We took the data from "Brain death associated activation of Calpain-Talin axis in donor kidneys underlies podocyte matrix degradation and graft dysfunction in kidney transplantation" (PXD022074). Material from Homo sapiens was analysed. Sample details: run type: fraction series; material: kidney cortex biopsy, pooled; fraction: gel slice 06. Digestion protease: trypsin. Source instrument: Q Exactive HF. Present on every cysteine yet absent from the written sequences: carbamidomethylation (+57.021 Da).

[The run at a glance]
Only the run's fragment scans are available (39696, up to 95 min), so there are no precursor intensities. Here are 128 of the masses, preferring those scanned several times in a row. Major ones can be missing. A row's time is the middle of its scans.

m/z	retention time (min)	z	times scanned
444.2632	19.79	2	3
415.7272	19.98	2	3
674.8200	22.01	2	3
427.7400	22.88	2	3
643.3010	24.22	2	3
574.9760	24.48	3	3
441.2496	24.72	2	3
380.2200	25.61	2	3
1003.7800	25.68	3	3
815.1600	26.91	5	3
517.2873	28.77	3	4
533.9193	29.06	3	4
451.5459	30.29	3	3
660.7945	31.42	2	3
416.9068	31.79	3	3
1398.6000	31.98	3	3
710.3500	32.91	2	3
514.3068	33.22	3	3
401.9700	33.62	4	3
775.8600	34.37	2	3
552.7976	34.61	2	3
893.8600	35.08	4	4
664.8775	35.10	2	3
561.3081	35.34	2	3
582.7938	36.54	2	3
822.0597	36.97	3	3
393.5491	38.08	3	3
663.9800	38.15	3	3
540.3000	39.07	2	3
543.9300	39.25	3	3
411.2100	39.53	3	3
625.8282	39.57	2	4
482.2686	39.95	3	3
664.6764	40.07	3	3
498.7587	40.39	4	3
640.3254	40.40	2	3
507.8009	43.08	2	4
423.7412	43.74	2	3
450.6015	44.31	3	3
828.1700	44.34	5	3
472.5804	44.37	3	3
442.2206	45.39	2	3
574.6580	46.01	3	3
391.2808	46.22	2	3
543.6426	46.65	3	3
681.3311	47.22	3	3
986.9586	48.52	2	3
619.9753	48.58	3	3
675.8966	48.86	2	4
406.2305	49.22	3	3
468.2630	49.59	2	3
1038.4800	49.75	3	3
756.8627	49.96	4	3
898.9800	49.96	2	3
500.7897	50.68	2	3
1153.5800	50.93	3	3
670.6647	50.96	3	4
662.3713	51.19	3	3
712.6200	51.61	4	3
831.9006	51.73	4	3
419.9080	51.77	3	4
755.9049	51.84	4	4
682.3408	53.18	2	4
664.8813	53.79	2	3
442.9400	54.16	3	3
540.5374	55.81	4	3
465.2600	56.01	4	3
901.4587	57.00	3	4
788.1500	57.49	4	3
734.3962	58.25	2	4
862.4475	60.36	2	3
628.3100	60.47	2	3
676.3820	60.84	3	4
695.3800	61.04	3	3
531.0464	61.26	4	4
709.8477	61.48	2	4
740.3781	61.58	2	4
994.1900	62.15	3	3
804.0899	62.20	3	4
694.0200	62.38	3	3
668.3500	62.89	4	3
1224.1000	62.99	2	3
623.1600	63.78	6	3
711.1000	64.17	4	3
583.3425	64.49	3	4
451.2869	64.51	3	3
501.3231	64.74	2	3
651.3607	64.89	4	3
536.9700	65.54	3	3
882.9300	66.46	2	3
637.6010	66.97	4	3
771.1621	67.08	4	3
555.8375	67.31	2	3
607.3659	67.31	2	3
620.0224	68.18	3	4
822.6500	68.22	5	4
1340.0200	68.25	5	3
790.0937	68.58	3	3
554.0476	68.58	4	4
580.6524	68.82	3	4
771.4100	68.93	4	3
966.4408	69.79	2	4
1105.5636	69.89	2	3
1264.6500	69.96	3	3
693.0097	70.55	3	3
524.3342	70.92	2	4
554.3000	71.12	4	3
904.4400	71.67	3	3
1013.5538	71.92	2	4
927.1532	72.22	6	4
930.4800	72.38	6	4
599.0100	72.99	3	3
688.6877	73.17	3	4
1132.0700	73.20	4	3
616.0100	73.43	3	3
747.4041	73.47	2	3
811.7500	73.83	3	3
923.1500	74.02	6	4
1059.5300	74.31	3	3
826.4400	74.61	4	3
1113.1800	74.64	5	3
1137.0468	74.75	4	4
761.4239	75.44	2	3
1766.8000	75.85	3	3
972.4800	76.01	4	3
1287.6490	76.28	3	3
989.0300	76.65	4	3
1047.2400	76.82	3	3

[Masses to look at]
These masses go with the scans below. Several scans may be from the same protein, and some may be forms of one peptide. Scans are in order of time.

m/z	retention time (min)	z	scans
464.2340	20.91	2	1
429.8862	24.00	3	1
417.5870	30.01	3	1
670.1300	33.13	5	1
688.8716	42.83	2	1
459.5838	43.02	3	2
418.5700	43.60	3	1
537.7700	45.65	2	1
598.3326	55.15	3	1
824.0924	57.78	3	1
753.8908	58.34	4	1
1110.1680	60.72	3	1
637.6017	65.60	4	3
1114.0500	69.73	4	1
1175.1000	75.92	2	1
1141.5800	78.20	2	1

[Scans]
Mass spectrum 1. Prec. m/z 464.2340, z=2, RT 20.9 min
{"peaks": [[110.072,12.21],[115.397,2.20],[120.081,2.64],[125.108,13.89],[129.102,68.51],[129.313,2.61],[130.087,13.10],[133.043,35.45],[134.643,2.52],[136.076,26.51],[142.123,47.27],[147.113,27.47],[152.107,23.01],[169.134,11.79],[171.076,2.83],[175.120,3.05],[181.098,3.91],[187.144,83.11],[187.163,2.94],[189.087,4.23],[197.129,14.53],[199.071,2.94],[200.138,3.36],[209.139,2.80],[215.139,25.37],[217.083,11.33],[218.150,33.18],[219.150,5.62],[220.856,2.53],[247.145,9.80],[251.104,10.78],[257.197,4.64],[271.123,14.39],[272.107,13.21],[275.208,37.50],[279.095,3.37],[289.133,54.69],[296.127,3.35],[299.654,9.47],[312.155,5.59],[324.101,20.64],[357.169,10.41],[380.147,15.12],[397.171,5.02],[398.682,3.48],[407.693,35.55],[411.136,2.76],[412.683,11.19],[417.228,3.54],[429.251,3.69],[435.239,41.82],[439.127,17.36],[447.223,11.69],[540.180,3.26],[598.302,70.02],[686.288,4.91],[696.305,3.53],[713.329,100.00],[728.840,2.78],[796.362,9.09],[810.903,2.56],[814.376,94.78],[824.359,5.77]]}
Ion assignments: 147.113 (y1) | 275.208 (y2) | 435.239 (y3) | 598.302 (y4) | 299.654 (y4++) | 713.329 (y5) | 357.169 (y5++) | 814.376 (y6) | 407.693 (y6++) | 215.139 (b2) | 129.102 (y1-H2O) | 130.087 (y1-NH3) | 257.197 (y2-H2O) | 417.228 (y3-H2O) | 696.305 (y5-NH3) | 796.362 (y6-H2O) | 398.682 (y6-H2O++) | 197.129 (b2-H2O) | 312.155 (b3-H2O) | 187.144 (a2) | 189.087 (internal-TD-CO) | 199.071 (internal-TD-H2O) | 217.083 (internal-TD) | 251.104 (internal-DY-CO) | 279.095 (internal-DY) | 289.133 (internal-CK) | 324.101 (internal-YC) | 380.147 (internal-TDY) | 439.127 (internal-DYC) | 540.180 (internal-TDYC) | 133.043 (imm. C(cam)) | 136.076 (imm. Y)
Ranked matches:
1. LTDYCKK (almost certain)
Source protein: Leucine-rich PPR motif-containing protein, mitochondrial (LRPPRC, P42704)

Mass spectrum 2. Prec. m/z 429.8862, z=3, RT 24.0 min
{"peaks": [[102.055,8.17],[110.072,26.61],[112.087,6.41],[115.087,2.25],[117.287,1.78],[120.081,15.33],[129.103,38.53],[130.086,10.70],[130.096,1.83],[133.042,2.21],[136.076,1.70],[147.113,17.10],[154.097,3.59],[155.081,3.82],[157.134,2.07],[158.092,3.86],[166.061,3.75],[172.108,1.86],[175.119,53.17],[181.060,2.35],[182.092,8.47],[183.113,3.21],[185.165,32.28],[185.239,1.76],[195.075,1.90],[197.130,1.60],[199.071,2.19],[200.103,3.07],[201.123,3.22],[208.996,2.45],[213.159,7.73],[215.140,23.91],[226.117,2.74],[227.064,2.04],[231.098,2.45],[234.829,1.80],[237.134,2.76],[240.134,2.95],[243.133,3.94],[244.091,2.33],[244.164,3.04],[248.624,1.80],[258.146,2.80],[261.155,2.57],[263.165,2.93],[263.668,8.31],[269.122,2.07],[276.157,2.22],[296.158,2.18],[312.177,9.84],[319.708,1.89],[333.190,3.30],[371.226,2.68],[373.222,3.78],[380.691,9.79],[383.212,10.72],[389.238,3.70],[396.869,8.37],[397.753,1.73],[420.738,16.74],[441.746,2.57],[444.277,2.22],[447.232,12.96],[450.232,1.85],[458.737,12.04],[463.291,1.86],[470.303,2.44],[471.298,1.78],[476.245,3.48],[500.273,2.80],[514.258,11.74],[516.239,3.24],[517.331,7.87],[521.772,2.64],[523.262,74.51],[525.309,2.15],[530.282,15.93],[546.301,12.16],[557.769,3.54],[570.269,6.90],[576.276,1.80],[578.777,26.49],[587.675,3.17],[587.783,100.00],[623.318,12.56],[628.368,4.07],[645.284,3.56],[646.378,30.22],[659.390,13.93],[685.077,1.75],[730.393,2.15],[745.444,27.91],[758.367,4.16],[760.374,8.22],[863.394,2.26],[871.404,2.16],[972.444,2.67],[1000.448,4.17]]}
Ion assignments: 175.119 (y1) | 312.177 (y2) | 383.212 (y3) | 530.282 (y4) | 760.374 (y6) | 380.691 (y6++) | 458.737 (y7++) | 523.262 (y8++) | 587.783 (y9++) | 243.133 (b2) | 758.367 (b6) | 158.092 (y1-NH3) | 450.232 (y7-NH3++) | 514.258 (y8-H2O++) | 578.777 (y9-H2O++) | 215.140 (a2) | 231.098 (internal-TE) | 516.239 (internal-EERT) | 102.055 (imm. E) | 110.072 (imm. H) | 112.087 (imm. R-NH3) | 120.081 (imm. F)
Ranked matches:
1. LEERTEFAHR (almost certain)
Source protein: Leucine-rich PPR motif-containing protein, mitochondrial (LRPPRC, P42704)

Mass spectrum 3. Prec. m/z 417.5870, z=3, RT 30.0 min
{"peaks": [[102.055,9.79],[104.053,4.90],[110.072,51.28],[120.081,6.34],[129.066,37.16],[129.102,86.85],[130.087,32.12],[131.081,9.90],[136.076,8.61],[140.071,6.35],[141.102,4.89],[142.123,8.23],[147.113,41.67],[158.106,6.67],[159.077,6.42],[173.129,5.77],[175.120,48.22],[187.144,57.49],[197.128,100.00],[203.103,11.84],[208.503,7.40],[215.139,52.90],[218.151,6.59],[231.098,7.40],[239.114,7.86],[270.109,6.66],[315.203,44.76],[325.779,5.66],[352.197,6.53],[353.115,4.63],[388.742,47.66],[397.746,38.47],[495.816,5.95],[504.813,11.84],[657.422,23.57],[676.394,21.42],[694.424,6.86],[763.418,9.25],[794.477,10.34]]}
Ion assignments: 147.113 (y1) | 218.151 (y2) | 315.203 (y3) | 158.106 (y3++) | 657.422 (y6) | 794.477 (y7) | 397.746 (y7++) | 504.813 (y9++) | 129.102 (y1-H2O) | 130.087 (y1-NH3) | 388.742 (y7-H2O++) | 495.816 (y9-H2O++) | 102.055 (a1) | 215.139 (a2) | 239.114 (internal-HT) | 352.197 (internal-TIH) | 110.072 (imm. H)
Ranked matches:
1. EITIHTKLPAK (almost certain)
Source protein: Podocalyxin (PODXL, O00592)

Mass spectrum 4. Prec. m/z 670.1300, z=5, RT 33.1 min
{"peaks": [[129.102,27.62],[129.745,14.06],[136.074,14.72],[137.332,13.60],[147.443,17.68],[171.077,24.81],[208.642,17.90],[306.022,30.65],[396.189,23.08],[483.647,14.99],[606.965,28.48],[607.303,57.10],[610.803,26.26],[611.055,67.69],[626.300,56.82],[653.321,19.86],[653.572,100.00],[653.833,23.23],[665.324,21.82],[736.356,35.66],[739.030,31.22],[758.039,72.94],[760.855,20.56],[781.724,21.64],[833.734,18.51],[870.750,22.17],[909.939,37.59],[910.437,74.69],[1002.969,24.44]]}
Ion assignments: none
Ranked matches: not identified

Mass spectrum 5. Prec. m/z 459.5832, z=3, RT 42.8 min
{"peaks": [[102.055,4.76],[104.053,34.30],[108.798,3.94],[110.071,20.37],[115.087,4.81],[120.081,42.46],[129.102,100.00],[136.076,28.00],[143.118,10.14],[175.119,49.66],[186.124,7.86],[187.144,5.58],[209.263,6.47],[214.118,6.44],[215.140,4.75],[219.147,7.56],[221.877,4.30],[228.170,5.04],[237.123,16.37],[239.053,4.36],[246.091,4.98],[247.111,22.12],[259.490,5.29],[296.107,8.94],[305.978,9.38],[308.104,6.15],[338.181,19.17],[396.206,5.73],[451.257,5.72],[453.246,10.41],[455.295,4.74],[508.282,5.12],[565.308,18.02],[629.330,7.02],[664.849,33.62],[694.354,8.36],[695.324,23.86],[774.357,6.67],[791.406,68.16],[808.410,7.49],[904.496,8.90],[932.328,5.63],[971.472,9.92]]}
Ion assignments: 175.119 (y1) | 338.181 (y2) | 565.308 (y4) | 694.354 (y5) | 791.406 (y6) | 396.206 (y6++) | 904.496 (y7) | 246.091 (b2) | 508.282 (y8-NH3++) | 455.295 (internal-NVKI) | 102.055 (imm. E) | 104.053 (imm. M) | 136.076 (imm. Y)
Ranked matches:
1. MNVKIPENIYR (almost certain)
Source protein: Leucine-rich PPR motif-containing protein, mitochondrial (LRPPRC, P42704)

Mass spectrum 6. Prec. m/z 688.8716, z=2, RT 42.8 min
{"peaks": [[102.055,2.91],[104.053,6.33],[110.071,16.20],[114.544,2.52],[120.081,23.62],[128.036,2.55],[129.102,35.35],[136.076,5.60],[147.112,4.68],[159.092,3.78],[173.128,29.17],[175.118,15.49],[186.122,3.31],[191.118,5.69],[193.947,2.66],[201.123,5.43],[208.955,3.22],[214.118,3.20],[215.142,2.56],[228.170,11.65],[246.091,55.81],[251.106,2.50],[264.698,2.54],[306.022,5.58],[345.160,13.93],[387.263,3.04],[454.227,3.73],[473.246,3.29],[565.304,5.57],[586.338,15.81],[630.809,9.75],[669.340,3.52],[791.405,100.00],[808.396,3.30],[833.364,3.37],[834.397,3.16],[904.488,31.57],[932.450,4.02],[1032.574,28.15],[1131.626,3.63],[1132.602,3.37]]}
The same neutral mass as scan 5, in a different charge state and at about the same time. Shared peaks include scan 5's b2, y1, y4, y6 and y7.
Ion assignments: 175.118 (y1) | 565.304 (y4) | 791.405 (y6) | 904.488 (y7) | 1032.574 (y8) | 246.091 (b2) | 345.160 (b3) | 473.246 (b4) | 586.338 (b5) | 186.122 (internal-NV-CO) | 214.118 (internal-NV) | 228.170 (internal-VK) | 454.227 (internal-IPEN) | 102.055 (imm. E) | 104.053 (imm. M) | 136.076 (imm. Y)
Ranked matches:
1. MNVKIPENIYR (almost certain)
Source protein: Leucine-rich PPR motif-containing protein, mitochondrial (LRPPRC, P42704)

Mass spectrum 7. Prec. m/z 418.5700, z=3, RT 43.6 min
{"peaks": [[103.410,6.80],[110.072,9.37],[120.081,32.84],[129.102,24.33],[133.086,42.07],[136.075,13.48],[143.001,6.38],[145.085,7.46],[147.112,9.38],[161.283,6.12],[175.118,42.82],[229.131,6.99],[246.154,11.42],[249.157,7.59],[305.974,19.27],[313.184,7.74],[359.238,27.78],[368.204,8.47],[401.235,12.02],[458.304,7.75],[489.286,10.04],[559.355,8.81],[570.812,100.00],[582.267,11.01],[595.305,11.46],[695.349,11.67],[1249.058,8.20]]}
Ion assignments: 175.118 (y1) | 246.154 (y2) | 359.238 (y3) | 458.304 (y4) | 559.355 (y5) | 489.286 (y8++) | 570.812 (y9++) | 695.349 (b5) | 229.131 (y2-NH3) | 249.157 (a2) | 582.267 (internal-YRFD) | 120.081 (imm. F) | 136.075 (imm. Y)
Ranked matches:
1. IYRFDTVIAR (almost certain)
Source protein: Isoform 2 of Myomegalin (PDE4DIP, Q5VU43-2) (or a close relative)

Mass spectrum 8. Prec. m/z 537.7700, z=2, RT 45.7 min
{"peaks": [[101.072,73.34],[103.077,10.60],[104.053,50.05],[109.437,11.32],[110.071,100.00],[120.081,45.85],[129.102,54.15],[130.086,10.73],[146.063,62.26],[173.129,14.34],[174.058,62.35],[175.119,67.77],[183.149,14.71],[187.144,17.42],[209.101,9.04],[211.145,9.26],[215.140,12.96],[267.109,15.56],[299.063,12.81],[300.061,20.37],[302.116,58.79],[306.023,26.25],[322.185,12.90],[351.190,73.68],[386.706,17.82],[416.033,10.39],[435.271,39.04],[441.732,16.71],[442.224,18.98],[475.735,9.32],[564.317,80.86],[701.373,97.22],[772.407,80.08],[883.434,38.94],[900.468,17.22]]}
Ion assignments: 175.119 (y1) | 322.185 (y2) | 435.271 (y3) | 564.317 (y4) | 267.109 (b2) | 110.071 (imm. H) | 120.081 (imm. F)
Ranked matches:
1. EHFPEIFR (about even)
Source protein: Melanoma-associated antigen B4 (MAGEB4, O15481), if the peptide is right

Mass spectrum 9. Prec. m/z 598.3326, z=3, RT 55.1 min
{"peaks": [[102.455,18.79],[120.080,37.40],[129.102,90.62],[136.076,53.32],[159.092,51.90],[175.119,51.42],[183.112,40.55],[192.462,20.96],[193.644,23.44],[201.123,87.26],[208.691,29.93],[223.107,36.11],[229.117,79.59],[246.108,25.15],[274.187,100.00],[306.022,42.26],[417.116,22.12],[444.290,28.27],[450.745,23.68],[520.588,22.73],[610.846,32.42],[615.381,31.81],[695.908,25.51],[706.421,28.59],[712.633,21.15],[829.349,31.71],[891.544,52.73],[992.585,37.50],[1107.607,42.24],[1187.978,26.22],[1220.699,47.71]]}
Ion assignments: 175.119 (y1) | 274.187 (y2) | 444.290 (y4) | 706.421 (y6) | 891.544 (y8) | 992.585 (y9) | 1107.607 (y10) | 1220.699 (y11) | 610.846 (y11++) | 695.908 (y13++) | 229.117 (b2) | 201.123 (a2) | 246.108 (internal-SSA) | 136.076 (imm. Y)
Ranked matches:
1. LDSSAVLDTGKYVGLVR (almost certain)
Source protein: Leucine-rich PPR motif-containing protein, mitochondrial (LRPPRC, P42704)

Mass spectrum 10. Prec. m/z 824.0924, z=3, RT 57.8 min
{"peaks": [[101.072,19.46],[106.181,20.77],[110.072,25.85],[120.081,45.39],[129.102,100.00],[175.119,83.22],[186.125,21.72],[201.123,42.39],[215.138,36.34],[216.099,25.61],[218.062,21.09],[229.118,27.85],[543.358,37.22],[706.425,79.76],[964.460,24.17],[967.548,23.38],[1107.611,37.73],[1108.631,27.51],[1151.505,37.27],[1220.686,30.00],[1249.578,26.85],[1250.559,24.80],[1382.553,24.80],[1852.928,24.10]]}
Ion assignments: 175.119 (y1) | 543.358 (y5) | 706.425 (y6) | 1107.611 (y10) | 1220.686 (y11) | 1249.578 (b11) | 120.081 (imm. F)
Ranked matches:
1. EEFDRLDSSAVLDTGKYVGLVR via the M+1 peak (about even)
Source protein: Leucine-rich PPR motif-containing protein, mitochondrial (LRPPRC, P42704), if the peptide is right

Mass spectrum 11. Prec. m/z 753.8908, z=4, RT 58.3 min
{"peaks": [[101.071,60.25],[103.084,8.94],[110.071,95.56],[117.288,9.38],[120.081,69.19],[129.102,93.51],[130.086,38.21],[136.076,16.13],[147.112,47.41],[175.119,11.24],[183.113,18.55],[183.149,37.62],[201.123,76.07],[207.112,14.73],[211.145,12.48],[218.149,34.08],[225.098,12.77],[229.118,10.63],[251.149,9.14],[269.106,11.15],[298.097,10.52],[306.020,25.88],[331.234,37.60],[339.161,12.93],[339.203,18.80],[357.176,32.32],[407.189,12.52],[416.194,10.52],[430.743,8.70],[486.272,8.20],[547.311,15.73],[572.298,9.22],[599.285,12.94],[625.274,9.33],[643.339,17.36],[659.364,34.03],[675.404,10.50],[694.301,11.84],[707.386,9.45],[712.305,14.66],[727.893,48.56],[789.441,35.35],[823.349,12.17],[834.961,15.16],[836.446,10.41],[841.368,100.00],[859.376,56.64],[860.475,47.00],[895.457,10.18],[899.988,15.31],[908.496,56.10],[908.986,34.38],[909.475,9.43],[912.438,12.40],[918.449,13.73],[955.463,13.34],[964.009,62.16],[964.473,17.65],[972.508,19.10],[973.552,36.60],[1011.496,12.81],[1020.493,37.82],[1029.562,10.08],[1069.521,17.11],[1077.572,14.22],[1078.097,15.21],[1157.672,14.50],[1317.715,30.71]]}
Ion assignments: 147.112 (y1) | 218.149 (y2) | 331.234 (y3) | 547.311 (y5) | 675.404 (y6) | 789.441 (y7) | 860.475 (y8) | 430.743 (y8++) | 973.552 (y9) | 1157.672 (y11) | 1317.715 (y12) | 659.364 (y12++) | 727.893 (y13++) | 834.961 (y15++) | 908.496 (y16++) | 972.508 (y17++) | 1077.572 (y19++) | 229.118 (b2) | 357.176 (b3) | 625.274 (b5) | 712.305 (b6) | 859.376 (b7) | 1069.521 (b9) | 599.285 (b10++) | 1020.493 (b17++) | 129.102 (y1-H2O) | 130.086 (y1-NH3) | 899.988 (y16-NH3++) | 964.009 (y17-NH3++) | 339.161 (b3-H2O) | 694.301 (b6-H2O) | 841.368 (b7-H2O) | 1011.496 (b17-H2O++) | 201.123 (a2) | 183.149 (internal-PL-CO) | 211.145 (internal-PL) | 225.098 (internal-HS) | 251.149 (internal-LH) | 269.106 (internal-MH) | 298.097 (internal-HC) | 339.203 (internal-PLQ) | 486.272 (internal-FPLQ) | 101.071 (imm. Q) | 110.071 (imm. H) | 120.081 (imm. F)
Ranked matches:
1. EVQMHSFPLQFTLHCALLANKTDLAK (almost certain)
Source protein: Leucine-rich PPR motif-containing protein, mitochondrial (LRPPRC, P42704)

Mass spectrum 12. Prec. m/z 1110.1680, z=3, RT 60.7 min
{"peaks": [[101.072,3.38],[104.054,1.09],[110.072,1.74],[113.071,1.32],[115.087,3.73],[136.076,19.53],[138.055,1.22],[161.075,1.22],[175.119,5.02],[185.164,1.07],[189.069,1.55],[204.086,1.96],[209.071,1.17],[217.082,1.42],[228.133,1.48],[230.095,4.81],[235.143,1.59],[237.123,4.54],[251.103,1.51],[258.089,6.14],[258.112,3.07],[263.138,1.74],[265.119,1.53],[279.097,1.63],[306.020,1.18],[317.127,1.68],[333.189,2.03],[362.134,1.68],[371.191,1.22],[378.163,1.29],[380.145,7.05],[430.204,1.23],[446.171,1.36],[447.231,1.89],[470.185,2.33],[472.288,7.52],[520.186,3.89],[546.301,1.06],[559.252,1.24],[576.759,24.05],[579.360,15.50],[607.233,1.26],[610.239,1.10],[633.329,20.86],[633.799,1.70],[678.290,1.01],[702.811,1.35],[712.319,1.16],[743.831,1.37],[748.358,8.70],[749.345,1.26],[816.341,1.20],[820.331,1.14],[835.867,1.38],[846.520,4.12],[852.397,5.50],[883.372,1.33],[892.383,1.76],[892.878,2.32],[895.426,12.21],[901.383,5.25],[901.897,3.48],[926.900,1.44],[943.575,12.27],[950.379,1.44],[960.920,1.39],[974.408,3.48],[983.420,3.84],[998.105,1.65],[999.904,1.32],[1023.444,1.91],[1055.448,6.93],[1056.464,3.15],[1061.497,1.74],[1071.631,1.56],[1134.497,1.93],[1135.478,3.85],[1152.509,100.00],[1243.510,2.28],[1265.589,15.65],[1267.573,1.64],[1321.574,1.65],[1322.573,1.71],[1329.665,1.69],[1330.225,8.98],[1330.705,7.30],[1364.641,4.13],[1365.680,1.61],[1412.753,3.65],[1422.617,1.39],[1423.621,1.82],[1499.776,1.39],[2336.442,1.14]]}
Ion assignments: 175.119 (y1) | 333.189 (y3) | 447.231 (y4) | 546.301 (y5) | 633.329 (y6) | 748.358 (y7) | 895.426 (y8) | 1055.448 (y9) | 1152.509 (y10) | 576.759 (y10++) | 1265.589 (y11) | 1364.641 (y12) | 189.069 (b2) | 317.127 (b3) | 446.171 (b4) | 559.252 (b5) | 852.397 (b8) | 1321.574 (b12) | 1422.617 (b13) | 901.383 (b16++) | 430.204 (y4-NH3) | 1134.497 (y10-H2O) | 1135.478 (y10-NH3) | 702.811 (b13-H2O++) | 892.383 (b16-H2O++) | 892.878 (b16-NH3++) | 974.408 (b17-NH3++) | 1023.444 (b18-H2O++) | 161.075 (a2) | 217.082 (internal-TD) | 230.095 (internal-PC-CO) | 235.143 (internal-YV-CO) | 237.123 (internal-TY-CO) | 251.103 (internal-DY-CO) | 258.089 (internal-PC) | 263.138 (internal-YV) | 265.119 (internal-TY) | 279.097 (internal-DY) | 362.134 (internal-YTD-H2O) | 371.191 (internal-QEL) | 378.163 (internal-DYV) | 380.145 (internal-YTD) | 470.185 (internal-PDQE) | 520.186 (internal-PCFD) | 101.072 (imm. Q) | 104.054 (imm. M) | 110.072 (imm. H) | 136.076 (imm. Y) | 1322.573 (b12 iso1) | 1423.621 (b13 iso1)
Ranked matches:
1. GMQELGVHPDQETYTDYVIPCFDSVNSAR (almost certain)
Source protein: Leucine-rich PPR motif-containing protein, mitochondrial (LRPPRC, P42704)

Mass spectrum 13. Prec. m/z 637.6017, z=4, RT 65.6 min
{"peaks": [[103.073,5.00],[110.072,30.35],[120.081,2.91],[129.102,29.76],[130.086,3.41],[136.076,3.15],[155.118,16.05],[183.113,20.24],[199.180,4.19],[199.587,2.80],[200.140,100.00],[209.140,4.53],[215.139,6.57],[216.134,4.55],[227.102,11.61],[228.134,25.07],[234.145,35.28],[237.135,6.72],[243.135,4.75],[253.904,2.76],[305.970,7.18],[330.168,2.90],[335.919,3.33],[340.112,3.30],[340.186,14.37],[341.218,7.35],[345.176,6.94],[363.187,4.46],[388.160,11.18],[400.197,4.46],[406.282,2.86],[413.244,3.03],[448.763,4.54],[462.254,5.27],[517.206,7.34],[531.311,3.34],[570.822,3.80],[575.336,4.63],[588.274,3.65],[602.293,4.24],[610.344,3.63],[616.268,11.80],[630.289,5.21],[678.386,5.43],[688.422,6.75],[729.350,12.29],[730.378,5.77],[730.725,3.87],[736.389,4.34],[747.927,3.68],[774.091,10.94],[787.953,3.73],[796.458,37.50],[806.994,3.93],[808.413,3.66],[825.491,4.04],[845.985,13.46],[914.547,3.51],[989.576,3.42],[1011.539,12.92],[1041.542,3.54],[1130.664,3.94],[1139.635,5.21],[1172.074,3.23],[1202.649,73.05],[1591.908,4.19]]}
Ion assignments: 234.145 (y2) | 363.187 (y3) | 462.254 (y4) | 575.336 (y5) | 688.422 (y6) | 825.491 (y7) | 413.244 (y7++) | 448.763 (y8++) | 1011.539 (y9) | 1139.635 (y10) | 747.927 (y13++) | 1591.908 (y14) | 796.458 (y14++) | 531.311 (y14+++) | 845.985 (y15++) | 736.389 (y19+++) | 774.091 (y20+++) | 228.134 (b2) | 341.218 (b3) | 129.102 (y1-H2O) | 130.086 (y1-NH3) | 216.134 (y2-H2O) | 345.176 (y3-H2O) | 787.953 (y14-NH3++) | 200.140 (a2) | 209.140 (internal-HV-CO) | 215.139 (internal-LE-CO) | 227.102 (internal-PE) | 237.135 (internal-HV) | 243.135 (internal-LE) | 330.168 (internal-LES) | 340.186 (internal-PEL) | 388.160 (internal-SYH) | 400.197 (internal-YHV) | 517.206 (internal-ESYH) | 110.072 (imm. H) | 136.076 (imm. Y)
Ranked matches:
1. NLLESYHVPELIKDAHLLVESK (almost certain)
Source protein: Leucine-rich PPR motif-containing protein, mitochondrial (LRPPRC, P42704)

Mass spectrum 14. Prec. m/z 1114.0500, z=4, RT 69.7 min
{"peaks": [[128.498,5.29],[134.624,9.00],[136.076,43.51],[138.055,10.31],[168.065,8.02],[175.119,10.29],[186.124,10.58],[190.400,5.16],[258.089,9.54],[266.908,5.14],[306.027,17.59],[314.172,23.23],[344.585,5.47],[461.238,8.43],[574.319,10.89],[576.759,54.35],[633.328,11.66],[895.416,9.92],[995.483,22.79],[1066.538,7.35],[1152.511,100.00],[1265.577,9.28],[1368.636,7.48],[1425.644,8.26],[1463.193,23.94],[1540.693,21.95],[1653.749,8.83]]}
Ion assignments: 175.119 (y1) | 633.328 (y6) | 895.416 (y8) | 1152.511 (y10) | 576.759 (y10++) | 1265.577 (y11) | 1463.193 (b26++) | 186.124 (a2) | 258.089 (internal-PC) | 136.076 (imm. Y)
Ranked matches:
1. NVQGIIEILKGM[Oxidation]QELGVHPDQETYTDYVIPCFDSVNSAR via the M+1 peak (about even)
2. NVQGIIEILKGMQELGVHP[Oxidation]DQETYTDYVIPCFDSVNSAR via the M+1 peak (less likely)
Source protein: Leucine-rich PPR motif-containing protein, mitochondrial (LRPPRC, P42704), if the peptide is right

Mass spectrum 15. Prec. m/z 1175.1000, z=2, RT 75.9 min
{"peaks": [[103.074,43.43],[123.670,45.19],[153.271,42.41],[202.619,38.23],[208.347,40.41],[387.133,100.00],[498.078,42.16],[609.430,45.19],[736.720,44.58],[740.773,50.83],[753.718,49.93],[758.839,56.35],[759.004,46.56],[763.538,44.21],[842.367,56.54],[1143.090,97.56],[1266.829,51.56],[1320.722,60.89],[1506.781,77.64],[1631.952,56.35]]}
Ion assignments: none
Ranked matches: unknown

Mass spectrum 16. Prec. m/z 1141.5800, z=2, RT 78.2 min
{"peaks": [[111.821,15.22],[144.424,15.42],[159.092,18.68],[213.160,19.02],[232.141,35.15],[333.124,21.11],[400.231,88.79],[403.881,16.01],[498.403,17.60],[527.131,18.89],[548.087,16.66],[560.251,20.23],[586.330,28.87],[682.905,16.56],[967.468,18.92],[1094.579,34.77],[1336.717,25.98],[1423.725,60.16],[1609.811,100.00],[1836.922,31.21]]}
Ion assignments: 232.141 (y2) | 1094.579 (y9) | 1336.717 (y11) | 1423.725 (y12) | 1609.811 (y13) | 1836.922 (y15) | 333.124 (b3) | 560.251 (b5) | 159.092 (imm. W)
Ranked matches:
1. SMNINLWSEITELLYKDGR (highly likely)
Source protein: Leucine-rich PPR motif-containing protein, mitochondrial (LRPPRC, P42704)

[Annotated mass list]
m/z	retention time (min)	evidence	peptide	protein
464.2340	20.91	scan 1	LTDYCKK	LRPPRC
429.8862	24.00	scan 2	LEERTEFAHR	LRPPRC
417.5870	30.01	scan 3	EITIHTKLPAK	PODXL
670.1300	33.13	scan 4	unassigned	-
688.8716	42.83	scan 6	MNVKIPENIYR	LRPPRC
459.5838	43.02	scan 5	MNVKIPENIYR	LRPPRC
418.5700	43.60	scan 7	IYRFDTVIAR	PDE4DIP (or a close relative)
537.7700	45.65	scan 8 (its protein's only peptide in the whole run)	EHFPEIFR (uncertain)	MAGEB4, if the peptide is right (rests on one peptide)
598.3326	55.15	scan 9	LDSSAVLDTGKYVGLVR	LRPPRC
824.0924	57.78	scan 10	EEFDRLDSSAVLDTGKYVGLVR via the M+1 peak (uncertain)	LRPPRC, if the peptide is right
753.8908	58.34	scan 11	EVQMHSFPLQFTLHCALLANKTDLAK	LRPPRC
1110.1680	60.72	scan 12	GMQELGVHPDQETYTDYVIPCFDSVNSAR	LRPPRC
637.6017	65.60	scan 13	NLLESYHVPELIKDAHLLVESK	LRPPRC
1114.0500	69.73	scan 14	NVQGIIEILKGM[Oxidation]QELGVHPDQETYTDYVIPCFDSVNSAR via the M+1 peak (only a guess)	LRPPRC, if the peptide is right
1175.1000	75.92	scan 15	unassigned	-
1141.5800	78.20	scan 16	SMNINLWSEITELLYKDGR	LRPPRC

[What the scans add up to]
- Scans 1, 2, 5, 6, 9, 11, 12, 13 and 16: 8 peptides of Leucine-rich PPR motif-containing protein, mitochondrial (LRPPRC, P42704). These scans cover residues 139-148, 390-396, 399-424, 464-492, 551-569, 614-624, 628-649 and 740-756 of its 1394 residues. Scans 10 and 14 may belong here too.